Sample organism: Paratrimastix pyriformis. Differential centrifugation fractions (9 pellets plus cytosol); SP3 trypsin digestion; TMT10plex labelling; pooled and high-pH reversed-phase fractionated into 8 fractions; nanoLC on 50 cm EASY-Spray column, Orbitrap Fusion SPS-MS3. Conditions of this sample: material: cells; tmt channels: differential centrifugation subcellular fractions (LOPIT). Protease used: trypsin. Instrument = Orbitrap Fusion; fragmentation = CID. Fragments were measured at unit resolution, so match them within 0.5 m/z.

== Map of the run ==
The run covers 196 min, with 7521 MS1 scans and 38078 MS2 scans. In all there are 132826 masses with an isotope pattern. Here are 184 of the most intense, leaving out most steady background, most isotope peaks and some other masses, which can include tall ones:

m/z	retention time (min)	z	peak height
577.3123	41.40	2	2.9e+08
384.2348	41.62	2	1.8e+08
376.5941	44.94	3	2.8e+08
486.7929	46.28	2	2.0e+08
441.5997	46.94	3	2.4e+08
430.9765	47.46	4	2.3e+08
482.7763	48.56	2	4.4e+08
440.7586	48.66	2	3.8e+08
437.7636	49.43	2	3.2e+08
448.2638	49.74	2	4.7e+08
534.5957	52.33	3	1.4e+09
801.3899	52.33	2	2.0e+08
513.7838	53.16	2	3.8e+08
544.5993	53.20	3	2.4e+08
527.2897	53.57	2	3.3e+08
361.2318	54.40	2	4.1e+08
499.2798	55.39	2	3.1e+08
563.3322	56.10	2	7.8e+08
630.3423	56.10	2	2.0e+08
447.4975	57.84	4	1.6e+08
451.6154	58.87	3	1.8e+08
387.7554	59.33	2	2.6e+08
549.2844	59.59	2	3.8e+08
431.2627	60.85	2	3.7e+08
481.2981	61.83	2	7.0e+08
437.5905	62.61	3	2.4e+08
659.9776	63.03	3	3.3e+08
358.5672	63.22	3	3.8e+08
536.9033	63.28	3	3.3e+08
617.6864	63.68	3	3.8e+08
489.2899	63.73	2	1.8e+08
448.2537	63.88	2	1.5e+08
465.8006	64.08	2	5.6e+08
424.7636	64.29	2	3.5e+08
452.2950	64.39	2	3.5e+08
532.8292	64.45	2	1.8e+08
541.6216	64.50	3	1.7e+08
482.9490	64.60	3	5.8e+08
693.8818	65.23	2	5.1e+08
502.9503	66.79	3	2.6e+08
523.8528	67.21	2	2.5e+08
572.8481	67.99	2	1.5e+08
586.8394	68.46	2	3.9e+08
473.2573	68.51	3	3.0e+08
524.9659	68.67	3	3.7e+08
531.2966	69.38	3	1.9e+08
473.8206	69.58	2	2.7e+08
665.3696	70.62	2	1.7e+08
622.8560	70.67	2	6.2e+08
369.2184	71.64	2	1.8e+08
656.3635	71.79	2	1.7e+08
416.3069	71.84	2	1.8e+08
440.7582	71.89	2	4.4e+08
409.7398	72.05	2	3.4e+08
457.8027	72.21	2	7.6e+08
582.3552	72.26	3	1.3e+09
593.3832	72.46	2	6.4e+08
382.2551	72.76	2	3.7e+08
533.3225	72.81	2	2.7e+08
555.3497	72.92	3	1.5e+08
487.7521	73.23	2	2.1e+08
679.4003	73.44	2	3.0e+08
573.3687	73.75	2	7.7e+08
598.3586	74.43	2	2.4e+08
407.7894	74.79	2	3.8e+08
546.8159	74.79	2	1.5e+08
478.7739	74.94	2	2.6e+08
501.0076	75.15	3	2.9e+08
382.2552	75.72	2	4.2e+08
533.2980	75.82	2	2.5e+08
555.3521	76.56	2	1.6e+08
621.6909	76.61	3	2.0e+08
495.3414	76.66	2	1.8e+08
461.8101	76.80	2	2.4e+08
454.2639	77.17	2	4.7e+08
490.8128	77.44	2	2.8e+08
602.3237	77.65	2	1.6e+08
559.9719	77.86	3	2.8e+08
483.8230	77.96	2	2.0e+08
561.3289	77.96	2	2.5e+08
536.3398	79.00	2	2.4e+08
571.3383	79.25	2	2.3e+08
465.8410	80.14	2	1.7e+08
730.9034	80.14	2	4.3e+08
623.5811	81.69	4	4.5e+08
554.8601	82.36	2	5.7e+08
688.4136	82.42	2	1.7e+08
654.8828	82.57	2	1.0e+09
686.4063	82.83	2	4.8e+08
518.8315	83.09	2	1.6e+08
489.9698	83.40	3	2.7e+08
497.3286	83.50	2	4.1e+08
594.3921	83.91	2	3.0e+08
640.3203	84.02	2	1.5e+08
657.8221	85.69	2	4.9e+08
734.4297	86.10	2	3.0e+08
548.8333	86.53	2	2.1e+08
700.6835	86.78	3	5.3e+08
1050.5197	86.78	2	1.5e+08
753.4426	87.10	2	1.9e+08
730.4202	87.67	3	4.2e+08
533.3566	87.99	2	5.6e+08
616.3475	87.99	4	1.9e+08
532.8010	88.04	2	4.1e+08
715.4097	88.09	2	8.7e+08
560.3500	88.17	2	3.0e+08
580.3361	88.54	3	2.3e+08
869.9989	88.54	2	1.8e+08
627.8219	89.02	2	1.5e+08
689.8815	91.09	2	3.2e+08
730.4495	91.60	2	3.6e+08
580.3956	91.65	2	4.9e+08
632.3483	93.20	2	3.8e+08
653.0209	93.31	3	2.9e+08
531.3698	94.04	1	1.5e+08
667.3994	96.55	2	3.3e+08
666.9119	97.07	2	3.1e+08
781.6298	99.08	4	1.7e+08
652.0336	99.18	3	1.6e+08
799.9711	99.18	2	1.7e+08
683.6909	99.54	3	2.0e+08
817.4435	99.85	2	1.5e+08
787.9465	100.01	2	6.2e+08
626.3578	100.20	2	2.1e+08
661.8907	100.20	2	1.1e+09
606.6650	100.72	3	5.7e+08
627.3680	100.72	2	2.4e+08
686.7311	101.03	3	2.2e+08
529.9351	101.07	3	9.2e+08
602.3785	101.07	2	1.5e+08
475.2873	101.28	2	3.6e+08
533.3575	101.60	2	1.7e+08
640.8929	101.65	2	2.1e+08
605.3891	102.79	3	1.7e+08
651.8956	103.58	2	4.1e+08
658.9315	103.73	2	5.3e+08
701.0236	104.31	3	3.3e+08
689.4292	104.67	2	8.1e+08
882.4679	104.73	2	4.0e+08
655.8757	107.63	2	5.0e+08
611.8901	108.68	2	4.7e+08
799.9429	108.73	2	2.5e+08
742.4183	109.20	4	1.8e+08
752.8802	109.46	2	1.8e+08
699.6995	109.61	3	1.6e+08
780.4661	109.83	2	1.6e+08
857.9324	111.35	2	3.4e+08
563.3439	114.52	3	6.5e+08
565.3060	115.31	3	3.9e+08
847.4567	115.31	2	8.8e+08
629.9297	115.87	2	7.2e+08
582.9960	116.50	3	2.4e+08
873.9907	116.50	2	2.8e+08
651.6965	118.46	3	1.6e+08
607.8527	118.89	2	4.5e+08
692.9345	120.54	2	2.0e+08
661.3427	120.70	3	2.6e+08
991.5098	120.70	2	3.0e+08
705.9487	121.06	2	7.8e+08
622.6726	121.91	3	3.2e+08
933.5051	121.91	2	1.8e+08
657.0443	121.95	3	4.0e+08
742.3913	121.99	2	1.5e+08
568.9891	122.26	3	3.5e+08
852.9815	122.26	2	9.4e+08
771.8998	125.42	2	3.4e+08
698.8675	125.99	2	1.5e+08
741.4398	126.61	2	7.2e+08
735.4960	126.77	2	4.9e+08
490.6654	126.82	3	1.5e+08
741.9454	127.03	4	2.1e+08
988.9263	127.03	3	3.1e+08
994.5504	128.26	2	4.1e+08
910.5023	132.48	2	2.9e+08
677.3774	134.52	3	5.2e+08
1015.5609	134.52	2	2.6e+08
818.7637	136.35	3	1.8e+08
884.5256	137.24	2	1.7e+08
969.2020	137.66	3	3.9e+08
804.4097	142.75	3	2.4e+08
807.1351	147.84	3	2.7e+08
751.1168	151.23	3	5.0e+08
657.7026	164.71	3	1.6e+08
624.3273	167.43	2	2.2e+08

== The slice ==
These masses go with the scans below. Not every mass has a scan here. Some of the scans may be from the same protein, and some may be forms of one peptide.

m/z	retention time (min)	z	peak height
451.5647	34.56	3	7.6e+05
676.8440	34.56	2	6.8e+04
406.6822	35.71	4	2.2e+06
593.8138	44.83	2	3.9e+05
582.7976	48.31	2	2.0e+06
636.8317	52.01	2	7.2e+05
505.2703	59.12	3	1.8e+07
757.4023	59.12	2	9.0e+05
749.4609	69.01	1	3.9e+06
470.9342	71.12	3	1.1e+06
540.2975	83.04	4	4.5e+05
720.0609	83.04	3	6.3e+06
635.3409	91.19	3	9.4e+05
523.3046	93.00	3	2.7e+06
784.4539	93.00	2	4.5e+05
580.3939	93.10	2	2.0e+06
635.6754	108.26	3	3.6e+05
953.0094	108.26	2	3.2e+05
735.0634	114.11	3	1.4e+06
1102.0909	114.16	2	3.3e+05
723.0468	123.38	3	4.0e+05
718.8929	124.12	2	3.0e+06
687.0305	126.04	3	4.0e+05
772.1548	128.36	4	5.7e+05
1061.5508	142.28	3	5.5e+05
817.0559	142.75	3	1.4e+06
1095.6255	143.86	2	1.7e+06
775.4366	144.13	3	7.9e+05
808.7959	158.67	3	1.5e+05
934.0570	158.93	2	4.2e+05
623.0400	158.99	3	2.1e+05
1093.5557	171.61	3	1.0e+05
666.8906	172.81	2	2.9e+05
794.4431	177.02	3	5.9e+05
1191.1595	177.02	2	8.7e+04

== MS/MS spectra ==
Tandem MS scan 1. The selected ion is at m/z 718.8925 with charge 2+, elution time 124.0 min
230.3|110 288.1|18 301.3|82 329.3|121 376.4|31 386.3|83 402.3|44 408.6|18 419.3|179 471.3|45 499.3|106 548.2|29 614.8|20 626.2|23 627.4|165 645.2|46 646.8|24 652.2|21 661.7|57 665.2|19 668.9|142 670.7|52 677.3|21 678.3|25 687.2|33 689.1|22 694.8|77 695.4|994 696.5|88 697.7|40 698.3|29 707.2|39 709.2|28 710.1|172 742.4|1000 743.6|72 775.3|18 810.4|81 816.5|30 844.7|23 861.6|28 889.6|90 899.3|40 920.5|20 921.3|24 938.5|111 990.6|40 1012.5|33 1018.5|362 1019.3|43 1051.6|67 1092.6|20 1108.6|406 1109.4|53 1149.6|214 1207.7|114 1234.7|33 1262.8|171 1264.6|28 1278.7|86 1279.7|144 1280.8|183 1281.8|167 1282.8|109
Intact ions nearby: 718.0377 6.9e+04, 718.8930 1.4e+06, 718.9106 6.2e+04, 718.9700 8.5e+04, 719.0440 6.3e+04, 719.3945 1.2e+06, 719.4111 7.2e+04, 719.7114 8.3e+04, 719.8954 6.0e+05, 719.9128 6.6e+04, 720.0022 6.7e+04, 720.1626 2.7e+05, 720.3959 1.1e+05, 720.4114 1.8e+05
Candidate peptides:
* (tmt)-VGLQDFEMLR	0.99
Labelled peaks: {"742.4": "b5", "695.4": "y5", "1108.6": "y9", "1018.5": "b7", "1149.6": "b8", "419.3": "y3", "710.1": "precursor-H2O^2", "1262.8": "b9", "627.4": "b4", "329.3": "b1", "938.5": "y7", "499.3": "b3", "889.6": "b6", "696.5": "y5+i", "386.3": "b2", "301.3": "a1", "810.4": "y6", "1051.6": "y8", "1109.4": "y9+i", "471.3": "a3", "402.3": "y3-NH3", "990.6": "a7", "1234.7": "a9", "548.2": "y4", "861.6": "a6", "678.3": "y5-NH3", "921.3": "y7-NH3", "677.3": "y5-H2O", "920.5": "y7-H2O", "288.1": "y2"}

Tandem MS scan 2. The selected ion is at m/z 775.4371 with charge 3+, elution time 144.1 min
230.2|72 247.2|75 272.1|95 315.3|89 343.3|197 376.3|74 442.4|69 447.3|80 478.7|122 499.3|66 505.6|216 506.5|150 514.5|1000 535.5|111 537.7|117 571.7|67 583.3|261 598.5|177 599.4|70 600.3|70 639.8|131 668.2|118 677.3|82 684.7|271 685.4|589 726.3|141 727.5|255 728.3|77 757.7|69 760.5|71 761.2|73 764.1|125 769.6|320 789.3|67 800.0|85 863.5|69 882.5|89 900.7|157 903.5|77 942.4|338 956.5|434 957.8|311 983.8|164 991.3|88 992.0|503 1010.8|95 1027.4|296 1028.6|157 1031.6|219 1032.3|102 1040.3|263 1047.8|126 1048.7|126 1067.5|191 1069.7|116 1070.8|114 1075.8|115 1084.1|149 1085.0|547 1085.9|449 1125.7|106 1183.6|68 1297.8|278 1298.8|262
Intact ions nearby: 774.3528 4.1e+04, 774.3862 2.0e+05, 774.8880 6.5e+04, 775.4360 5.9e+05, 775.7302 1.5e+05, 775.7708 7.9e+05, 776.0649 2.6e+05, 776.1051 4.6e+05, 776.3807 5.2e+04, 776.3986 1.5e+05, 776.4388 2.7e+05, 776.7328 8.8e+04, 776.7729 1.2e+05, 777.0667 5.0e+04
Candidate peptides:
* (tmt)-IVGVENDLIDQLWATRPR	0.99
Labelled peaks: {"514.5": "y8^2", "956.5": "b7", "942.4": "y16^2", "769.6": "precursor-H2O^3", "1027.4": "b16^2", "1297.8": "b10", "1298.8": "b10+i", "583.3": "y5-NH3", "727.5": "b5", "343.3": "b1", "598.5": "b4", "1069.7": "b8", "1075.8": "b17^2", "535.5": "b8^2", "272.1": "y2", "315.3": "a1", "882.5": "y7-NH3", "728.3": "b5+i", "599.4": "b4+i", "442.4": "b2", "571.7": "y9^2", "499.3": "b3"}

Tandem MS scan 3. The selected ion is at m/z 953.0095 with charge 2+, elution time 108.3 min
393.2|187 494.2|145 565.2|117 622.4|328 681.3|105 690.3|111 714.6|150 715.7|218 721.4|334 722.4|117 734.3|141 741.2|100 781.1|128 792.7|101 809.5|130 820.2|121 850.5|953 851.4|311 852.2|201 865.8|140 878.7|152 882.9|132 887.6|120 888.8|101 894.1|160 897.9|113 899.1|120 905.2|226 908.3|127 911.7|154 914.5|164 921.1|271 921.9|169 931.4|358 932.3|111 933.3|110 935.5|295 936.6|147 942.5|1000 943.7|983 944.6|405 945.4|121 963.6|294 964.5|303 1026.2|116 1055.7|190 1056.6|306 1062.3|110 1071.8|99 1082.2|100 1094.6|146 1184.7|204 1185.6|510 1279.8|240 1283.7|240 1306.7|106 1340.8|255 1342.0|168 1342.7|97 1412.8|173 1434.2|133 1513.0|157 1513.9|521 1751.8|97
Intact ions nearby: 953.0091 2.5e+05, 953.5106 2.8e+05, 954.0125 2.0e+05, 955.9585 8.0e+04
Candidate peptides:
* (tmt)-YTAGVEIPTPIC(cam)QAR	0.99
Labelled peaks: {"942.5": "y8", "850.5": "b6", "1513.9": "b12-H2O", "721.4": "b5", "622.4": "b4", "851.4": "b6+i", "963.6": "b7", "1340.8": "y12", "1283.7": "y11", "1184.7": "y10", "1055.7": "y9", "393.2": "b1", "1342.0": "y12+i", "1513.0": "y14", "494.2": "b2", "565.2": "b3", "722.4": "b5+i"}

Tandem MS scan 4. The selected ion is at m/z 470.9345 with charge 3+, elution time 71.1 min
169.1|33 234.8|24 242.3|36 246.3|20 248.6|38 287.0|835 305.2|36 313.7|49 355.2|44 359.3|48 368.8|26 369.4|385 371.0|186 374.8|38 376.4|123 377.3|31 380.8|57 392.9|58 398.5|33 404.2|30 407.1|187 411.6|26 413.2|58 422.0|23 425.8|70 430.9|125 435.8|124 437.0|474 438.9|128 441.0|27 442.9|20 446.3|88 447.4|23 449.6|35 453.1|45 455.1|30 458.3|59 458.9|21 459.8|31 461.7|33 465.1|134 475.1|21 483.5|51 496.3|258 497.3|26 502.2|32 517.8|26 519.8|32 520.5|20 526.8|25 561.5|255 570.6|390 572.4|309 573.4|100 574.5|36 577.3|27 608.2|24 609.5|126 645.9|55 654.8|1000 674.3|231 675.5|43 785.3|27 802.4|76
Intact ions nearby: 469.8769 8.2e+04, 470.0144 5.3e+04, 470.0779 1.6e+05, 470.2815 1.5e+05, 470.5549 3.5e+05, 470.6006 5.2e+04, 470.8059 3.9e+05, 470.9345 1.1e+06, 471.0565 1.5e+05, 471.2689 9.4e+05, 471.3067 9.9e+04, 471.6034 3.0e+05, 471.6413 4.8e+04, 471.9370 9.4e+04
Candidate peptides:
* (tmt)-EHLQLDSLAR	0.99
Labelled peaks: {"369.4": "b4^2", "496.3": "b2", "674.3": "y6", "465.1": "precursor-H2O^3", "609.5": "b3", "446.3": "y4", "802.4": "y7", "425.8": "b5^2", "458.3": "y8^2", "675.5": "y6+i", "497.3": "b2+i", "447.4": "y4+i", "246.3": "y2"}

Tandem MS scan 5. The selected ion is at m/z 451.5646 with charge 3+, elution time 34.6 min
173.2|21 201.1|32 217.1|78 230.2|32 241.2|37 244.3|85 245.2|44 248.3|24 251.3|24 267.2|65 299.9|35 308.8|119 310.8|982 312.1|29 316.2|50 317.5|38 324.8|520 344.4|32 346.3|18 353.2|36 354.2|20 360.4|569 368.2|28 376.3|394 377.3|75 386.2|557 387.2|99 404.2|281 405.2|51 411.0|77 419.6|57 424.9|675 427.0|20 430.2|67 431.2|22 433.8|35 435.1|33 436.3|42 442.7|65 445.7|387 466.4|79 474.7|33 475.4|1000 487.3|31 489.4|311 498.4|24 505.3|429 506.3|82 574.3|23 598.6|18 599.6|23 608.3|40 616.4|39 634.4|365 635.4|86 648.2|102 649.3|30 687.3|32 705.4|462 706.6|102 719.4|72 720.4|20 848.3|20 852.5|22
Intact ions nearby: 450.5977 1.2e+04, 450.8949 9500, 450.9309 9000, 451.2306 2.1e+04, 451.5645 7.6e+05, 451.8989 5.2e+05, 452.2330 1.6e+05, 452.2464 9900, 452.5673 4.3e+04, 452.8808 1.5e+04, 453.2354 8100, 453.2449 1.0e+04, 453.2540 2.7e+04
Candidate peptides:
* HEHPFAEEK(tmt)	0.99
Labelled peaks: {"475.4": "y6^2", "424.9": "b7^2", "360.4": "b6^2", "386.2": "b3-H2O", "324.8": "b5^2", "705.4": "y4", "505.3": "y2", "376.3": "y1", "445.7": "precursor-H2O^3", "634.4": "y3", "489.4": "b8^2", "404.2": "b3", "308.8": "y3-H2O^2", "648.2": "b5", "706.6": "y4+i", "387.2": "b3-H2O+i", "635.4": "y3+i", "506.3": "y2+i", "377.3": "y1+i", "719.4": "b6", "267.2": "b2", "405.2": "b3+i", "608.3": "y8^2", "616.4": "y3-H2O", "353.2": "y4^2", "487.3": "y2-H2O", "649.3": "b5+i", "251.3": "b4^2", "852.5": "y5", "720.4": "b6+i"}

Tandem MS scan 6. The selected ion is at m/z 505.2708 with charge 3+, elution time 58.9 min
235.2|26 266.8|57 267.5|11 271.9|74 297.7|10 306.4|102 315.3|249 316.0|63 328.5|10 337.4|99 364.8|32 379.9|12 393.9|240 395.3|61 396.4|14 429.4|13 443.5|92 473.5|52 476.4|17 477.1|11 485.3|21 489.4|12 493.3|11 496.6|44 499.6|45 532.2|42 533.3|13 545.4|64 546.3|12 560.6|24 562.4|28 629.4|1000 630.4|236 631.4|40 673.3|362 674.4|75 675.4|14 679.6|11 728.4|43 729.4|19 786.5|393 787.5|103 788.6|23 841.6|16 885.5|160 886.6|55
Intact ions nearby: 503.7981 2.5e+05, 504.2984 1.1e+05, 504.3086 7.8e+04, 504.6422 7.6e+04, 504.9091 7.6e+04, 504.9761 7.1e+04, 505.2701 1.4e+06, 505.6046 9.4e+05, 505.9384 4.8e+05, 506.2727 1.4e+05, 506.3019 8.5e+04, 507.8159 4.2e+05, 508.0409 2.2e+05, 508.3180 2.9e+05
Candidate peptides:
* (tmt)-EGEQLVPHGYR	0.99
Labelled peaks: {"629.4": "y5", "786.5": "b5", "673.3": "b4", "315.3": "y5^2", "393.9": "b5^2", "630.4": "y5+i", "885.5": "b6", "787.5": "b5+i", "306.4": "y5-H2O^2", "337.4": "b4^2", "443.5": "b6^2", "674.4": "b4+i", "545.4": "b3", "395.3": "y3", "266.8": "y4^2", "886.6": "b6+i", "728.4": "y6", "532.2": "y4", "364.8": "y6^2", "560.6": "b8^2", "485.3": "y8^2", "729.4": "y6+i", "396.4": "y3+i", "533.3": "y4+i", "546.3": "b3+i"}

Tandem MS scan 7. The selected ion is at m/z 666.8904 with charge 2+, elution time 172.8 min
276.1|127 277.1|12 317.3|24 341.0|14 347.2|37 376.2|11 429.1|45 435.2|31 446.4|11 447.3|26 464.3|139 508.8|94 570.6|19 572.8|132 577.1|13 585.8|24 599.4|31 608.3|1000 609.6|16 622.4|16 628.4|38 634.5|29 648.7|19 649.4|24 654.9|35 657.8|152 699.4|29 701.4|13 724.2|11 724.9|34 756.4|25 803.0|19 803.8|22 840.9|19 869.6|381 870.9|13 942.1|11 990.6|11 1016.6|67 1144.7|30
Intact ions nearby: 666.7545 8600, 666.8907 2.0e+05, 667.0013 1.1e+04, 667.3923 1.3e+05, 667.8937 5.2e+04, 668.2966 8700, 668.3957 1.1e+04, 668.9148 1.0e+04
Candidate peptides:
* (tmt)-INLEGIFQAV	0.99
Labelled peaks: {"869.6": "b6", "657.8": "precursor-H2O^2", "464.3": "y4", "1016.6": "b7", "1144.7": "b8", "634.5": "y6", "699.4": "b4", "447.3": "y4-NH3", "756.4": "b5", "317.3": "y3"}

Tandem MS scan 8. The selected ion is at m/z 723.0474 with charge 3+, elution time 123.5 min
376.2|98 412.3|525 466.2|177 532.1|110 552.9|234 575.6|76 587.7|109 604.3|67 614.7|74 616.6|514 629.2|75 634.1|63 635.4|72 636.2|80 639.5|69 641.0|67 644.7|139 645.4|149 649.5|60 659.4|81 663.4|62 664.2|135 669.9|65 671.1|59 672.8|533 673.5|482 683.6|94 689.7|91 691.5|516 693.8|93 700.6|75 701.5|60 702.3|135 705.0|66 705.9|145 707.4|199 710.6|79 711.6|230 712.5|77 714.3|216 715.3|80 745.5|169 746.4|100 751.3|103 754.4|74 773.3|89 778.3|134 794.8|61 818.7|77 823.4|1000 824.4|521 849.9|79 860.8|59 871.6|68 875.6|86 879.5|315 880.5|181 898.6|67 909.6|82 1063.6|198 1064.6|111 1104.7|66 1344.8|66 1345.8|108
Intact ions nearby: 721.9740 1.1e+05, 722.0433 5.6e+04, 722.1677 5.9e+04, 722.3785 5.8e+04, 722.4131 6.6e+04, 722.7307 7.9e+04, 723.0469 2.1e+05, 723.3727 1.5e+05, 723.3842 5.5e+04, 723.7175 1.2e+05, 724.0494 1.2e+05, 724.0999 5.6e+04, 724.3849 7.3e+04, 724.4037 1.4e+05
Candidate peptides:
* (tmt)-TC(cam)LFQPSPALPPPPEMR	0.90
Labelled peaks: {"823.4": "y7", "672.8": "b10^2", "412.3": "y7^2", "824.4": "y7+i", "616.6": "b9^2", "879.5": "b5", "552.9": "y10^2", "1063.6": "b7", "880.5": "b5+i", "644.7": "y12^2", "1064.6": "b7+i", "532.1": "y4", "751.3": "b4", "376.2": "b4^2", "818.7": "b13^2", "629.2": "y5", "604.3": "b3", "1344.8": "b10", "1104.7": "y10"}

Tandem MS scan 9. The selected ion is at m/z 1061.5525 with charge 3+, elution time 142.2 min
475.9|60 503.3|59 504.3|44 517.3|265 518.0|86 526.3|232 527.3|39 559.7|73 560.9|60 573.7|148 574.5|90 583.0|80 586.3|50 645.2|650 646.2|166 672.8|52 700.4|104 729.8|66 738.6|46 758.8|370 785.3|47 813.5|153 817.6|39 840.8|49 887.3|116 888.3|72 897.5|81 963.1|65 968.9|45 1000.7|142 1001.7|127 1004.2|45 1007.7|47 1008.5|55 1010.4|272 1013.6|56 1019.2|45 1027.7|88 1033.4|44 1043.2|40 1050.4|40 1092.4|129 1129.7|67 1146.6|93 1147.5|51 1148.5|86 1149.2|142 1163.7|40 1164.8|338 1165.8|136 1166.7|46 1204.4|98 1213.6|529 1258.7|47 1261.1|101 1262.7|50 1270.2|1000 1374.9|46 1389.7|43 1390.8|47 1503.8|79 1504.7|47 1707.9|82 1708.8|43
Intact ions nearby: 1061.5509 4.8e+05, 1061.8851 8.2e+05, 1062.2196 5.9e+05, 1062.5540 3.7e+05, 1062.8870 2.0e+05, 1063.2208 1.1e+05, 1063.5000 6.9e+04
Candidate peptides:
* (tmt)-LNENIHTIPTIGFNMEELELPGTNTR	0.99
Labelled peaks: {"645.2": "y6", "758.8": "y7", "1164.8": "b8", "1010.4": "y18^2", "526.3": "b7^2", "646.2": "y6+i", "813.5": "b5", "1000.7": "y9", "1165.8": "b8+i", "1092.4": "b17^2", "887.3": "y8", "700.4": "b4", "1261.1": "b20-H2O^2 or b20-NH3^2", "1204.4": "b19-H2O^2", "1146.6": "b8-H2O", "1027.7": "b16^2", "1148.5": "b18^2", "1707.9": "y15", "897.5": "b14^2", "583.0": "b8^2", "1503.8": "y13", "888.3": "y8+i", "1129.7": "y10", "963.1": "b15^2", "475.9": "b6^2", "1147.5": "b8-H2O+i", "586.3": "b3", "840.8": "b13^2", "1258.7": "y11", "738.6": "b11^2", "1708.8": "y15+i", "1389.7": "y12"}

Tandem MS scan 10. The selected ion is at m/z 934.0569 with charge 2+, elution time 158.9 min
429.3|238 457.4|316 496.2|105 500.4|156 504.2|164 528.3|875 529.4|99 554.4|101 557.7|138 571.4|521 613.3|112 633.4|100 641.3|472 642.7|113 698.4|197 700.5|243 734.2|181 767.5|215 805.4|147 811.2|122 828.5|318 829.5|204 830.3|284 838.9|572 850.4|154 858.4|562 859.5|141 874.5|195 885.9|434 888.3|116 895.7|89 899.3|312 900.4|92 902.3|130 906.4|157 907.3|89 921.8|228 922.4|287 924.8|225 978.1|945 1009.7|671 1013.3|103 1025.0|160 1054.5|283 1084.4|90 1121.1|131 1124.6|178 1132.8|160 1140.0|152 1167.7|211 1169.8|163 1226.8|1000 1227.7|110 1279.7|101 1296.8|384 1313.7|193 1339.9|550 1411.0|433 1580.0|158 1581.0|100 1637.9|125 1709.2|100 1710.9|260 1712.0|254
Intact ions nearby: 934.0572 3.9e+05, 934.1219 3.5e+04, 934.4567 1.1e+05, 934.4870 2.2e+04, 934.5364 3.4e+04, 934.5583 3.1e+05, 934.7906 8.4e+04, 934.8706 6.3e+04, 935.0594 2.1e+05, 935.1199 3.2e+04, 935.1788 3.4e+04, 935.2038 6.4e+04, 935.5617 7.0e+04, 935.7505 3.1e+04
Candidate peptides:
* (tmt)-GGLALGC(cam)PVLEGLLLR	0.99
Labelled peaks: {"1226.8": "y11", "528.3": "b4", "1009.7": "y9", "858.4": "b7", "1339.9": "y12", "571.4": "y5", "641.3": "b5", "1411.0": "y13", "1296.8": "b11", "457.4": "b3", "1054.5": "b9", "700.5": "y6", "429.3": "a3", "1167.7": "b10", "698.4": "b6", "1169.8": "y10", "1580.0": "b14", "500.4": "a4", "859.5": "b7+i", "1227.7": "y11+i", "554.4": "y5-NH3", "529.4": "b4+i"}

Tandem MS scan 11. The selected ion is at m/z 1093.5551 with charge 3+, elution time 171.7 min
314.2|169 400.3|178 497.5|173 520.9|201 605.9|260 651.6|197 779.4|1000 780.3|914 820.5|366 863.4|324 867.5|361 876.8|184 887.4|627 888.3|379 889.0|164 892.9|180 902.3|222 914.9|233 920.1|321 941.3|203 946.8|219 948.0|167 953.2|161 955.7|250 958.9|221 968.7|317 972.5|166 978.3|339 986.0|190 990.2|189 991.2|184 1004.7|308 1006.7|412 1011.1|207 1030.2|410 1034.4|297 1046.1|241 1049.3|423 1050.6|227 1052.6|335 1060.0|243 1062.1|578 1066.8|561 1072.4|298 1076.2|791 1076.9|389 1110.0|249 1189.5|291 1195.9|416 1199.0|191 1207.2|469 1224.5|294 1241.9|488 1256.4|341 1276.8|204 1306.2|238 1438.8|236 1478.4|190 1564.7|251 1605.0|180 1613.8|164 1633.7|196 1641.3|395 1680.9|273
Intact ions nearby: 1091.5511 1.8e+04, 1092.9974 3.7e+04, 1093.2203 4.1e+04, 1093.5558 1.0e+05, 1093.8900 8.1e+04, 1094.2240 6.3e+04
Candidate peptides:
* (tmt)-EPLPLPPGFEWFTVDVDNQSEM(ox)QK(tmt) as its M+1 isotope	0.99
Labelled peaks: {"779.4": "b5", "1076.2": "b17-H2O^2", "867.5": "y5", "978.3": "b15^2", "1224.5": "y8", "1438.8": "y10"}

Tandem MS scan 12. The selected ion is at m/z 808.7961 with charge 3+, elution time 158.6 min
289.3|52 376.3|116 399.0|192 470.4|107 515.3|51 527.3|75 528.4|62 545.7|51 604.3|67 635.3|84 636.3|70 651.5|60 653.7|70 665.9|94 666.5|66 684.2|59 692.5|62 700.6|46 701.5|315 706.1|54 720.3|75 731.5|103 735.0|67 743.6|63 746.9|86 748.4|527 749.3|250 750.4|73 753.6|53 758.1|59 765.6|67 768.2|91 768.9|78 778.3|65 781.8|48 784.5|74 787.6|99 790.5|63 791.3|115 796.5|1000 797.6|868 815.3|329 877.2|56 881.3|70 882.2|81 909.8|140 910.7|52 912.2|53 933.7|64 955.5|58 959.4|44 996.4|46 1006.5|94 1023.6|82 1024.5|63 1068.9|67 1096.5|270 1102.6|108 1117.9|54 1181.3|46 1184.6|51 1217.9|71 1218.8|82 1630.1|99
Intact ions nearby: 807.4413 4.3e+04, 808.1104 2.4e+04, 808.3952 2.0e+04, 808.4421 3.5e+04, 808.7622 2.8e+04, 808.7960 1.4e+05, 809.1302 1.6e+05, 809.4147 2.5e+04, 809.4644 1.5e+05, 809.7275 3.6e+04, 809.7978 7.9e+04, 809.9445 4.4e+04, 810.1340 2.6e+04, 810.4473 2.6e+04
Candidate peptides:
* (tmt)-LEYIPGTVDLANLPPSLLNR	0.99
Labelled peaks: {"796.5": "y7", "748.4": "b4", "815.3": "b13^2", "701.5": "b11^2", "749.3": "b4+i", "399.0": "y7^2", "1102.6": "b8", "665.9": "b10^2", "1006.5": "y9-NH3", "635.3": "b3", "1023.6": "y9", "604.3": "y11^2", "790.5": "y15^2", "1024.5": "y9+i", "692.5": "b11-H2O^2", "955.5": "b16^2", "912.2": "b15^2", "289.3": "y2", "515.3": "y4"}

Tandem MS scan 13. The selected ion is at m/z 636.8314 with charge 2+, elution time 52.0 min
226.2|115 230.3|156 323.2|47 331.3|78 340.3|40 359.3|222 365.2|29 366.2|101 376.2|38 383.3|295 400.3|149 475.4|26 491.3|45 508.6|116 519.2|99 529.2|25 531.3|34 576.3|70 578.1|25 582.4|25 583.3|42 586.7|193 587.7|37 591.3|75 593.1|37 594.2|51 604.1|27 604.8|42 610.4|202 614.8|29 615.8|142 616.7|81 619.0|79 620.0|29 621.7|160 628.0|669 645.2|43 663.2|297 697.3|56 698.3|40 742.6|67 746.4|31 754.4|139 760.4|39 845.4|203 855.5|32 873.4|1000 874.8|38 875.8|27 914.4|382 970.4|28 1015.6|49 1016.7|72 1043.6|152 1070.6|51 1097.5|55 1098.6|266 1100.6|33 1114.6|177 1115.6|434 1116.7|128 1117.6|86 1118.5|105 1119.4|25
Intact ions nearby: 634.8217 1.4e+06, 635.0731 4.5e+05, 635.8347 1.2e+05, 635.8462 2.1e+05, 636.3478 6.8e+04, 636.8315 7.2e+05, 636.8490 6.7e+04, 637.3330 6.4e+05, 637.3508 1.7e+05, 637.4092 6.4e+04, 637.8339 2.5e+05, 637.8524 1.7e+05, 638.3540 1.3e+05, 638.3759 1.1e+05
Candidate peptides:
* (tmt)-EC(cam)GSPLPQR	0.99
Labelled peaks: {"873.4": "b6", "628.0": "precursor-H2O^2", "914.4": "y8", "663.2": "b4", "383.3": "y3-NH3", "1098.6": "b8", "359.3": "b1", "845.4": "a6", "610.4": "y5", "400.3": "y3", "754.4": "y7", "519.2": "b2", "331.3": "a1", "576.3": "b3", "697.3": "y6", "1070.6": "a8", "491.3": "a2", "645.2": "b4-H2O", "760.4": "b5", "855.5": "b6-H2O", "970.4": "b7"}

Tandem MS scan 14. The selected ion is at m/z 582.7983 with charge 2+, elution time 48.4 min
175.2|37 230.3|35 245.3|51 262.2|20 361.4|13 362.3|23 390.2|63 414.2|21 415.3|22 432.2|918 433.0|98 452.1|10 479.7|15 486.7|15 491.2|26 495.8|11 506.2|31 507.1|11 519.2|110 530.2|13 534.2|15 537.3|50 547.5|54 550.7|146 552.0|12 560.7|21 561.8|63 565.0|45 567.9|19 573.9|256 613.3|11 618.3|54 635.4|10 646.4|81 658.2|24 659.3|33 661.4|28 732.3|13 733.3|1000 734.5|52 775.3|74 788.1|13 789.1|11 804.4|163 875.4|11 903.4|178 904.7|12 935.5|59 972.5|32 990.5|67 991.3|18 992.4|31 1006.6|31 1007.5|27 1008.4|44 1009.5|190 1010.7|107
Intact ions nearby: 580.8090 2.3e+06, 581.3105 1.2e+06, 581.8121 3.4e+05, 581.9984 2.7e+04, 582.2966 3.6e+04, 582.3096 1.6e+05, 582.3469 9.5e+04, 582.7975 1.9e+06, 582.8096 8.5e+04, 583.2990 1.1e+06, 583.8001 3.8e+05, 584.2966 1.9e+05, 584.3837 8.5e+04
Candidate peptides:
* (tmt)-C(cam)EVDAVSR	0.99
Labelled peaks: {"733.3": "b4", "432.2": "y4", "573.9": "precursor-H2O^2", "903.4": "b6", "804.4": "b5", "519.2": "b2", "433.0": "y4+i", "646.4": "y6", "775.3": "y7", "990.5": "b7", "390.2": "b1", "618.3": "b3", "175.2": "y1", "972.5": "b7-H2O", "491.2": "a2", "362.3": "a1", "415.3": "y4-NH3", "414.2": "y4-H2O"}

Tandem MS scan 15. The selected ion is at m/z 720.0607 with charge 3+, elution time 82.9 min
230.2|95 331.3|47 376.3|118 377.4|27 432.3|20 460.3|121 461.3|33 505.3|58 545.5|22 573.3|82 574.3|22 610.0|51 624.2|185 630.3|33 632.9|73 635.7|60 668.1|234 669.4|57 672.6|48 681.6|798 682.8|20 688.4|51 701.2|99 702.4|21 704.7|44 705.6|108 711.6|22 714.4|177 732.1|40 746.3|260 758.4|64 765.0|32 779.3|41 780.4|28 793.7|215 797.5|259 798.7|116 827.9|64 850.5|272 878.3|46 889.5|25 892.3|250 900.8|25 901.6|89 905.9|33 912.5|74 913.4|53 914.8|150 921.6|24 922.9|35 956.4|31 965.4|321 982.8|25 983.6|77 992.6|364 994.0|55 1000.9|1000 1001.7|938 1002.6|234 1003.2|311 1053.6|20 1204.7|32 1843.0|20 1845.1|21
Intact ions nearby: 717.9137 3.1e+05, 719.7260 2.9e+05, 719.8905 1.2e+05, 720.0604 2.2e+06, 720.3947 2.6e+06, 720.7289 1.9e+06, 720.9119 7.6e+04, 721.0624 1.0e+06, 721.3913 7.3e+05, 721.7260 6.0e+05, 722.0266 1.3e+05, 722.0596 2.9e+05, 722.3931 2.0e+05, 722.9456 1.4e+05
Candidate peptides:
* (tmt)-TELGQMK(tmt)DEYEK(tmt)	0.99
Labelled peaks: {"681.6": "b8^2", "746.3": "b9^2", "797.5": "y4", "892.3": "b11^2", "793.7": "y9^2", "624.2": "b7^2", "714.4": "precursor-H2O^3", "914.8": "y11^2", "460.3": "b2", "376.3": "y1", "701.2": "y7^2", "573.3": "b3", "912.5": "y5", "758.4": "b5", "635.7": "y6^2", "505.3": "y2", "913.4": "y5+i", "331.3": "b1", "461.3": "b2+i", "630.3": "b4", "765.0": "y8^2", "377.4": "y1+i", "889.5": "b6", "545.5": "a3", "574.3": "b3+i", "432.3": "a2"}

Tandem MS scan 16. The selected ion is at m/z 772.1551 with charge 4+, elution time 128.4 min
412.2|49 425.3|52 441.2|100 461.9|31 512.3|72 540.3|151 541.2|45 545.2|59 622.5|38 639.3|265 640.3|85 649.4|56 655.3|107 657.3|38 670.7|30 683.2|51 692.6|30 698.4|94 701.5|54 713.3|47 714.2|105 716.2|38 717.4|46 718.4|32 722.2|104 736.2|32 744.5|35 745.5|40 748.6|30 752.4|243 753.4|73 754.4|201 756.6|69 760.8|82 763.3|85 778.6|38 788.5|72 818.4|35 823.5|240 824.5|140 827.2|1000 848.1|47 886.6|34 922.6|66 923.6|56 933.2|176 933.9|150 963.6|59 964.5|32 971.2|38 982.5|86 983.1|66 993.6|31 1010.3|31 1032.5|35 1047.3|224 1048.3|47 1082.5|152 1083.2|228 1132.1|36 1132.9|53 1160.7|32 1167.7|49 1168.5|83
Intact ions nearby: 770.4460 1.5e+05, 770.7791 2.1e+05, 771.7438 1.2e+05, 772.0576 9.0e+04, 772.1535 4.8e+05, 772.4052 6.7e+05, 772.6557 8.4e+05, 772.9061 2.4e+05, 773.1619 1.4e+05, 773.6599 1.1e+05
Candidate peptides:
* (tmt)-SLDQDMLQHQNLPDVEAVALVDLHR	0.99
Labelled peaks: {"827.2": "b12^2", "639.3": "y5", "752.4": "y6", "823.5": "y7", "1047.3": "b16^2", "933.2": "b14^2", "1082.5": "b17^2", "540.3": "y4", "824.5": "y7+i", "655.3": "b4-H2O", "982.5": "b15^2", "640.3": "y5+i", "753.4": "y6+i", "788.5": "b5", "922.6": "y8", "963.6": "y17^2", "649.4": "b9^2", "425.3": "y3", "1167.7": "b19^2", "541.2": "y4+i", "1132.1": "b18^2", "1032.5": "b7", "1160.7": "b8", "993.6": "y9"}

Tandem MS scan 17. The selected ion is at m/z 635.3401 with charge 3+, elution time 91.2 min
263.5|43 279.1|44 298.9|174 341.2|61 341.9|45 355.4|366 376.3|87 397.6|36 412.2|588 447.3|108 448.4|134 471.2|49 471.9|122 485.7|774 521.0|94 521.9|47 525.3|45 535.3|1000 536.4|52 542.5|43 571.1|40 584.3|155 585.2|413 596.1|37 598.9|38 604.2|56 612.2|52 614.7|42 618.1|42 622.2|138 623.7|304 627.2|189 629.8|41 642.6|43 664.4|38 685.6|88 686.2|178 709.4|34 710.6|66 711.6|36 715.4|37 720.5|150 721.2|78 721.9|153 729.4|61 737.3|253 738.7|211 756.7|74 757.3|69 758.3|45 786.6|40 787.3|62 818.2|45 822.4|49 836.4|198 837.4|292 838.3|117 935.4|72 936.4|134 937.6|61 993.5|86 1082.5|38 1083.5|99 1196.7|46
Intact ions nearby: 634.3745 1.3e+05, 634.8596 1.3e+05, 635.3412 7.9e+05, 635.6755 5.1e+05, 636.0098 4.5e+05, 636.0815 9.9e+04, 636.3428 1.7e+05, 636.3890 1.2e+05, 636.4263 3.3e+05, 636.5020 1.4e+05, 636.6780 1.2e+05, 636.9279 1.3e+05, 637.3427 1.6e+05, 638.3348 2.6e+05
Candidate peptides:
* (tmt)-GTHAIIFVVDSSDTGR	0.99
Labelled peaks: {"535.3": "y5", "485.7": "b7^2", "412.2": "b6^2", "355.4": "b5^2", "837.4": "b14^2", "737.3": "y7", "836.4": "y8", "298.9": "b4^2", "584.3": "b9^2", "622.2": "y6", "448.4": "y4", "685.6": "b11^2", "935.4": "y9", "604.2": "y6-H2O", "536.4": "y5+i", "822.4": "b6", "525.3": "b3", "786.6": "b13^2", "1082.5": "y10", "709.4": "b5"}

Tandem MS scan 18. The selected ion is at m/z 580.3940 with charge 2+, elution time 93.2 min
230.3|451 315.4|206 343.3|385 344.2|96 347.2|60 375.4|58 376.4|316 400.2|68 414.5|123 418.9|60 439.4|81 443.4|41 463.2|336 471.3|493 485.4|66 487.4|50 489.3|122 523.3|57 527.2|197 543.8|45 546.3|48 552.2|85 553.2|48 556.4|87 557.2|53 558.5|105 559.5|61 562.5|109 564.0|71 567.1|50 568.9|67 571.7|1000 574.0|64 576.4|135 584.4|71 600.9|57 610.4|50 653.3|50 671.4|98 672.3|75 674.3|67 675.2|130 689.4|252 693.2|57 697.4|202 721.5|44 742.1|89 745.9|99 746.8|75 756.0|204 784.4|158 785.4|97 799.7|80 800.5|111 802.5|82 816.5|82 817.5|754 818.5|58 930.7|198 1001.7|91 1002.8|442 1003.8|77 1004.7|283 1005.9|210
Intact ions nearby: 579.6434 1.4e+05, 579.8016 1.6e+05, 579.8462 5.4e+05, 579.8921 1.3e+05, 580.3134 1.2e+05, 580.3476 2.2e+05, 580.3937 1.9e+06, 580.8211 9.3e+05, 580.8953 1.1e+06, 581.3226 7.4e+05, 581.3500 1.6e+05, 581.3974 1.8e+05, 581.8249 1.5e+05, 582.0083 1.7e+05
Candidate peptides:
* (tmt)-IAGLSIK(tmt)	0.98
Labelled peaks: {"571.7": "precursor-H2O^2", "817.5": "y6", "471.3": "b3", "343.3": "b1", "376.4": "y1", "689.4": "y4", "315.4": "a1", "784.4": "b6", "576.4": "y3", "414.5": "b2", "489.3": "y2", "800.5": "y6-NH3", "671.4": "b5", "785.4": "b6+i", "584.4": "b4", "818.5": "y6+i", "653.3": "b5-H2O", "443.4": "a3"}

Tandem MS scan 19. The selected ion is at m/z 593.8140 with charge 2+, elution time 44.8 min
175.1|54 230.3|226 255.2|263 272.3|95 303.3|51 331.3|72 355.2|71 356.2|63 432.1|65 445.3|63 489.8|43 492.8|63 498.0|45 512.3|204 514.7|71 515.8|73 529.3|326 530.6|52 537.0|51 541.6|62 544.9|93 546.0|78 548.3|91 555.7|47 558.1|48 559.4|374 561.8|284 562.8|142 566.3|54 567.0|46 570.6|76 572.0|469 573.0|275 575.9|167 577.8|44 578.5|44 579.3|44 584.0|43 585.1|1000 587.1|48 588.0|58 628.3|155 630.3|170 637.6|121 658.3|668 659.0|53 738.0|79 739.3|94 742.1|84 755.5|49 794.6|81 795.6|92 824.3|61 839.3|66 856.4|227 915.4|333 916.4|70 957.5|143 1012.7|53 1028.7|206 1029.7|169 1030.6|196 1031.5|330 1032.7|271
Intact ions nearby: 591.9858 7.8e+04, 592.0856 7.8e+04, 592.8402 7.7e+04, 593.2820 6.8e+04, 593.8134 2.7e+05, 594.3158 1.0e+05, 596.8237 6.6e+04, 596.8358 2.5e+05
Candidate peptides:
* (tmt)-TNNVPC(cam)PR	0.99
Labelled peaks: {"585.1": "precursor-H2O^2", "658.3": "b4", "559.4": "b3", "915.4": "b6", "529.3": "y4", "255.2": "y2-NH3", "856.4": "y7", "512.3": "y4-NH3", "628.3": "y5", "272.3": "y2", "331.3": "b1", "916.4": "b6+i", "839.3": "y7-NH3", "432.1": "y3", "445.3": "b2", "175.1": "y1", "1012.7": "b7", "303.3": "a1", "755.5": "b5"}

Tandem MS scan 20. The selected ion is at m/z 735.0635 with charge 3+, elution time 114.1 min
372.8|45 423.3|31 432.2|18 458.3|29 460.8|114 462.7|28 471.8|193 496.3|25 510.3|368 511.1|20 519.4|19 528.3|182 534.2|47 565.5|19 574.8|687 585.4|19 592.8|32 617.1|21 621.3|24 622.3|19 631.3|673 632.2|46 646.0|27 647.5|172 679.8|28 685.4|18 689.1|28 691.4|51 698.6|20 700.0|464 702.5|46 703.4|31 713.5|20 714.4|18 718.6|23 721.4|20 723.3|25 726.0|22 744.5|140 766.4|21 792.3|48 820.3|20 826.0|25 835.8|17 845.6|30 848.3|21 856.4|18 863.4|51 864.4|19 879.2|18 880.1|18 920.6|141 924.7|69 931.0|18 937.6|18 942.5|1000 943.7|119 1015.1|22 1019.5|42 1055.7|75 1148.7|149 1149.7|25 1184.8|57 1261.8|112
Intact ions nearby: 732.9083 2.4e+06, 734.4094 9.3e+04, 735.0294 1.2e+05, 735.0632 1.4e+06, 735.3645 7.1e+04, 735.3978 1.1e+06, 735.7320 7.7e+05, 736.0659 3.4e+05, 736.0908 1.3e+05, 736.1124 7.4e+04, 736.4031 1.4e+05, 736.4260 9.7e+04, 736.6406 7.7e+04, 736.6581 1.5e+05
Compared with scan 3, this peptide measures about 298.16 Da heavier. Recurring here: that scan's y8, y9 and y10. Moved by the same mass: that scan's b1 to 691.4 (b4 here), b2 to 792.3 (b5 here), b3 to 863.4 (b6 here), b4 to 920.6 (b7 here), b5 to 1019.5 (b8 here).
Candidate peptides:
* (tmt)-QAVYTAGVEIPTPIC(cam)QAR	0.99
Labelled peaks: {"942.5": "y8", "574.8": "b9^2", "631.3": "b10^2", "510.3": "b3-H2O or b8^2", "471.8": "y8^2", "528.3": "b3 or y9^2", "647.5": "y5", "1148.7": "b9", "920.6": "b7", "744.5": "y6", "460.8": "b7^2", "1261.8": "b10", "1055.7": "y9", "1184.8": "y10", "691.4": "b4", "863.4": "b6", "792.3": "b5", "534.2": "y4", "372.8": "y6^2", "1019.5": "b8", "592.8": "y10^2", "1149.7": "b9+i", "1015.1": "b17^2", "864.4": "b6+i"}

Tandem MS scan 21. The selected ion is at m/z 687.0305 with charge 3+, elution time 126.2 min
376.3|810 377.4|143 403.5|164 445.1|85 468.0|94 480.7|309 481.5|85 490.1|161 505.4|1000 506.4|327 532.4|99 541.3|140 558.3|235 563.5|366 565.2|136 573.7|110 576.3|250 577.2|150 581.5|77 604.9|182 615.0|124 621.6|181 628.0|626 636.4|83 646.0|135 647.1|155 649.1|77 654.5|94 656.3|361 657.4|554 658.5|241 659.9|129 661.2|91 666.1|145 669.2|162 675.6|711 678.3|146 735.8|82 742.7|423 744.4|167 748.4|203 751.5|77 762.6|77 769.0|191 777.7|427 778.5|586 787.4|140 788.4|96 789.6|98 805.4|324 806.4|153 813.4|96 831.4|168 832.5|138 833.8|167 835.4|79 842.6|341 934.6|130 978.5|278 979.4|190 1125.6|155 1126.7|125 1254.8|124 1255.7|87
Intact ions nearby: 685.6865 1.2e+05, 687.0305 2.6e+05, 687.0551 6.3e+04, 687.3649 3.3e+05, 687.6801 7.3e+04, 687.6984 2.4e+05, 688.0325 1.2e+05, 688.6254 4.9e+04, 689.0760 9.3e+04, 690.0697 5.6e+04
Candidate peptides:
* (tmt)-NTIVSSFFEGN(deam)GAEK(tmt)	0.95
Labelled peaks: {"505.4": "y2", "376.3": "y1", "628.0": "b9^2", "657.4": "b4", "777.7": "b13^2", "742.7": "b12^2", "563.5": "b8^2", "656.3": "b10^2", "842.6": "b14^2", "506.4": "y2+i", "805.4": "y6", "480.7": "b7-H2O^2", "978.5": "b7", "576.3": "y3", "558.3": "b3", "748.4": "y5", "769.0": "b13-H2O^2", "979.4": "b7+i", "831.4": "b6", "744.4": "b5", "490.1": "b7^2", "1125.6": "b8", "806.4": "y6+i", "377.4": "y1+i", "541.3": "y8^2 or b3-NH3", "787.4": "y6-H2O", "934.6": "y7", "1126.7": "b8+i", "1254.8": "b9", "615.0": "y9^2", "813.4": "b6-H2O", "468.0": "y7^2", "1255.7": "b9+i", "445.1": "b2", "649.1": "y10-H2O^2", "751.5": "y12^2"}

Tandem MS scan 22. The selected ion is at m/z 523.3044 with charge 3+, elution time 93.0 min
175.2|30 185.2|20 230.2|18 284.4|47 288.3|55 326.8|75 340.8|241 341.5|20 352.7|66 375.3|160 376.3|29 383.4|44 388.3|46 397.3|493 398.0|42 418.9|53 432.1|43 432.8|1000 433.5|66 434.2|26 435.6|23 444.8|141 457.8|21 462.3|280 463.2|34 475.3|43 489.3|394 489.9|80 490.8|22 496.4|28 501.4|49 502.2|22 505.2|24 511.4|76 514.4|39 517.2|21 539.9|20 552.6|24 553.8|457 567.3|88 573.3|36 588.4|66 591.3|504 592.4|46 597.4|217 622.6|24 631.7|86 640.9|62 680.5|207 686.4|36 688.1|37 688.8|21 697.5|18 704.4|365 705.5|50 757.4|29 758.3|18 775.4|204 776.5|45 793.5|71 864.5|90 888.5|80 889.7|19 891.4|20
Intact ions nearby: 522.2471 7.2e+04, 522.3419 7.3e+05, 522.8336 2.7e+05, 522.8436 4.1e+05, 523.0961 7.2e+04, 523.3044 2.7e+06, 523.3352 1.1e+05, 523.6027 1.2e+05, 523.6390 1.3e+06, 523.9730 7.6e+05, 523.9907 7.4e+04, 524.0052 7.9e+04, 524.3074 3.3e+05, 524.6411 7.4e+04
Candidate peptides:
* (tmt)-HEAILALESSIR	0.99
Labelled peaks: {"432.8": "b6^2", "591.3": "y5", "397.3": "b5^2", "553.8": "b8^2", "489.3": "b7^2", "704.4": "y6", "462.3": "y4", "340.8": "b4^2", "597.4": "b9^2", "680.5": "b4", "775.4": "y7", "375.3": "y3", "444.8": "y8^2", "864.5": "b6", "567.3": "b3", "631.7": "b10-H2O^2", "888.5": "y8", "793.5": "b5", "352.7": "y6^2", "640.9": "b10^2", "288.3": "y2", "705.5": "y6+i", "501.4": "y9^2", "592.4": "y5+i", "776.5": "y7+i", "686.4": "y6-H2O", "573.3": "y5-H2O", "463.2": "y4+i", "175.2": "y1", "376.3": "y3+i", "496.4": "b2"}

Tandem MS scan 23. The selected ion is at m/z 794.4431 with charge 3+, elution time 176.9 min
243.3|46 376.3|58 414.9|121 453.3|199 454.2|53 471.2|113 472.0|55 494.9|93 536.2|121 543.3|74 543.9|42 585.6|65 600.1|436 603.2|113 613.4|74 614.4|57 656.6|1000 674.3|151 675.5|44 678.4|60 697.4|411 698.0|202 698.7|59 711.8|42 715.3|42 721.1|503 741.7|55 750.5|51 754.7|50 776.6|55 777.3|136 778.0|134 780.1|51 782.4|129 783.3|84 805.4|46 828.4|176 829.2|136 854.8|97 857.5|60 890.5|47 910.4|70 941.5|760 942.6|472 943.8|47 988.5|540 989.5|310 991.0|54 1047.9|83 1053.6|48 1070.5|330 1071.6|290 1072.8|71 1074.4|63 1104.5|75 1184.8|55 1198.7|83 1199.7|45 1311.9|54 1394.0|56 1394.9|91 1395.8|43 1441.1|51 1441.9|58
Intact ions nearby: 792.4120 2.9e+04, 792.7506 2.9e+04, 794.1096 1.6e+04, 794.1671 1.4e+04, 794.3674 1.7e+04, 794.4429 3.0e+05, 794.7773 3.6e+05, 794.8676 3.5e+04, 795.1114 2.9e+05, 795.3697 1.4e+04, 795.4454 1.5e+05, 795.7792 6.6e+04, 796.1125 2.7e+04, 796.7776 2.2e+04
Candidate peptides:
* (tmt)-AIAETLC(cam)PLLEPAVAEWLR	0.99
Labelled peaks: {"656.6": "b10^2", "941.5": "y8", "988.5": "b7", "721.1": "b11^2", "942.6": "y8+i", "600.1": "b9^2", "697.4": "y12^2", "1070.5": "y9", "989.5": "b7+i", "828.4": "b6", "674.3": "y5", "777.3": "y13^2", "536.2": "y9^2", "414.9": "b6^2", "471.2": "y8^2", "603.2": "y4", "854.8": "b14^2", "494.9": "b7^2", "1047.9": "b17^2", "1198.7": "b9", "1311.9": "b10", "1053.6": "y9-NH3", "1199.7": "b9+i", "675.5": "y5+i", "715.3": "b5"}

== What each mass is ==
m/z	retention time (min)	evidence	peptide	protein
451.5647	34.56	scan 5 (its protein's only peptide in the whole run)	HEHPFAEEK(tmt)	EXPERA domain-containing protein (A0ABQ8UNG2) (rests on one peptide)
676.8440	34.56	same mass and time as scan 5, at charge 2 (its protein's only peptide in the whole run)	HEHPFAEEK(tmt)	EXPERA domain-containing protein (A0ABQ8UNG2) (rests on one peptide)
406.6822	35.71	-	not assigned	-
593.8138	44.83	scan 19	(tmt)-TNNVPC(cam)PR	DNA-directed RNA polymerases II (A0ABQ8U362)
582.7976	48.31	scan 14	(tmt)-C(cam)EVDAVSR	Eukaryotic translation initiation factor 3 subunit D (A0ABQ8U1R2)
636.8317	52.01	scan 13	(tmt)-EC(cam)GSPLPQR	DNA-directed RNA polymerases II (A0ABQ8U362)
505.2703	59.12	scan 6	(tmt)-EGEQLVPHGYR	Eukaryotic translation initiation factor 3 subunit D (A0ABQ8U1R2)
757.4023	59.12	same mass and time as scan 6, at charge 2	(tmt)-EGEQLVPHGYR	Eukaryotic translation initiation factor 3 subunit D (A0ABQ8U1R2)
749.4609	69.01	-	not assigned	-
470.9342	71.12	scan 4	(tmt)-EHLQLDSLAR	ADP-ribosylation factor 1 (A0ABQ8UHD4)
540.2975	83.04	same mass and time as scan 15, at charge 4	(tmt)-TELGQMK(tmt)DEYEK(tmt)	Syntaxin 1A (A0ABQ8UKN6)
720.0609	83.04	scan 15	(tmt)-TELGQMK(tmt)DEYEK(tmt)	Syntaxin 1A (A0ABQ8UKN6)
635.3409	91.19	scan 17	(tmt)-GTHAIIFVVDSSDTGR	ADP-ribosylation factor 1 (A0ABQ8UHD4)
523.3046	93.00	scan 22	(tmt)-HEAILALESSIR	Syntaxin 1A (A0ABQ8UKN6)
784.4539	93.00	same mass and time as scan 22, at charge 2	(tmt)-HEAILALESSIR	Syntaxin 1A (A0ABQ8UKN6)
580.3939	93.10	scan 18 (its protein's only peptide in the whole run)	(tmt)-IAGLSIK(tmt)	Uncharacterized protein (A0ABQ8U146) (rests on one peptide)
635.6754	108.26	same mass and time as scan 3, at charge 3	(tmt)-YTAGVEIPTPIC(cam)QAR	Glycylpeptide N-tetradecanoyltransferase (A0ABQ8UR11)
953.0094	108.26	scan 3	(tmt)-YTAGVEIPTPIC(cam)QAR	Glycylpeptide N-tetradecanoyltransferase (A0ABQ8UR11)
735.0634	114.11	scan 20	(tmt)-QAVYTAGVEIPTPIC(cam)QAR	Glycylpeptide N-tetradecanoyltransferase (A0ABQ8UR11)
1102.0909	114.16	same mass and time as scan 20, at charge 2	(tmt)-QAVYTAGVEIPTPIC(cam)QAR	Glycylpeptide N-tetradecanoyltransferase (A0ABQ8UR11)
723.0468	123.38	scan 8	(tmt)-TC(cam)LFQPSPALPPPPEMR	serine O-acetyltransferase (A0ABQ8UQC2)
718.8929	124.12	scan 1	(tmt)-VGLQDFEMLR	Non-specific serine/threonine protein kinase (A0ABQ8UAS8)
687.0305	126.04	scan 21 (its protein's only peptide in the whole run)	(tmt)-NTIVSSFFEGN(deam)GAEK(tmt)	Cadherin-like beta sandwich domain-containing protein (A0ABQ8UBT5) (rests on one peptide)
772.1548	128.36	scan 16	(tmt)-SLDQDMLQHQNLPDVEAVALVDLHR	serine O-acetyltransferase (A0ABQ8UQC2)
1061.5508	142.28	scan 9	(tmt)-LNENIHTIPTIGFNMEELELPGTNTR	ADP-ribosylation factor 1 (A0ABQ8UHD4)
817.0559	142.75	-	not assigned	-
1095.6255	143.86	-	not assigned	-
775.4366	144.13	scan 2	(tmt)-IVGVENDLIDQLWATRPR	Xaa-Pro aminopeptidase 1 (A0ABQ8UF95)
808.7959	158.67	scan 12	(tmt)-LEYIPGTVDLANLPPSLLNR	Uncharacterized protein (A0ABQ8UC36)
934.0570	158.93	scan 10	(tmt)-GGLALGC(cam)PVLEGLLLR	Uncharacterized protein (A0ABQ8UC36)
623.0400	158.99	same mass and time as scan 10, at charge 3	(tmt)-GGLALGC(cam)PVLEGLLLR	Uncharacterized protein (A0ABQ8UC36)
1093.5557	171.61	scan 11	(tmt)-EPLPLPPGFEWFTVDVDNQSEM(ox)QK(tmt) as its M+1 isotope	Glycylpeptide N-tetradecanoyltransferase (A0ABQ8UR11)
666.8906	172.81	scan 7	(tmt)-INLEGIFQAV	Glycylpeptide N-tetradecanoyltransferase (A0ABQ8UR11)
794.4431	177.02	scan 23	(tmt)-AIAETLC(cam)PLLEPAVAEWLR	Xaa-Pro aminopeptidase 1 (A0ABQ8UF95)
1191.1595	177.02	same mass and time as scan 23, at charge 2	(tmt)-AIAETLC(cam)PLLEPAVAEWLR	Xaa-Pro aminopeptidase 1 (A0ABQ8UF95)

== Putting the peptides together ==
- Scans 2 and 23: 2 peptides of Xaa-Pro aminopeptidase 1 (PAPYR_6459, A0ABQ8UF95). These scans cover residues 130-147 and 627-645 of its 651 residues.
- Scans 3, 7, 11 and 20: 4 peptides of Glycylpeptide N-tetradecanoyltransferase (PAPYR_2788, A0ABQ8UR11). These scans cover residues 70-93 and 193-217 of its 420 residues.
- Scans 4, 9 and 17: 3 peptides of ADP-ribosylation factor 1 (PAPYR_8607, A0ABQ8UHD4). These scans cover residues 39-64, 86-101 and 151-160 of its 195 residues.
- Scans 6 and 14: 2 peptides of Eukaryotic translation initiation factor 3 subunit D (PAPYR_12532, A0ABQ8U1R2). These scans cover residues 342-352 and 367-374 of its 531 residues.
- Scans 8 and 16: 2 peptides of serine O-acetyltransferase (PAPYR_2911, A0ABQ8UQC2). These scans cover residues 216-240 and 306-322 of its 399 residues.
- Scans 10 and 12: 2 peptides of Uncharacterized protein (PAPYR_10234, A0ABQ8UC36). These scans cover residues 309-328 and 550-565 of its 746 residues.
- Scans 13 and 19: 2 peptides of DNA-directed RNA polymerases II (PAPYR_11755, A0ABQ8U362). These scans cover residues 58-66 and 240-247 of its 284 residues.
- Scans 15 and 22: 2 peptides of Syntaxin 1A (PAPYR_5039, A0ABQ8UKN6). These scans cover residues 100-111 and 201-212 of its 294 residues.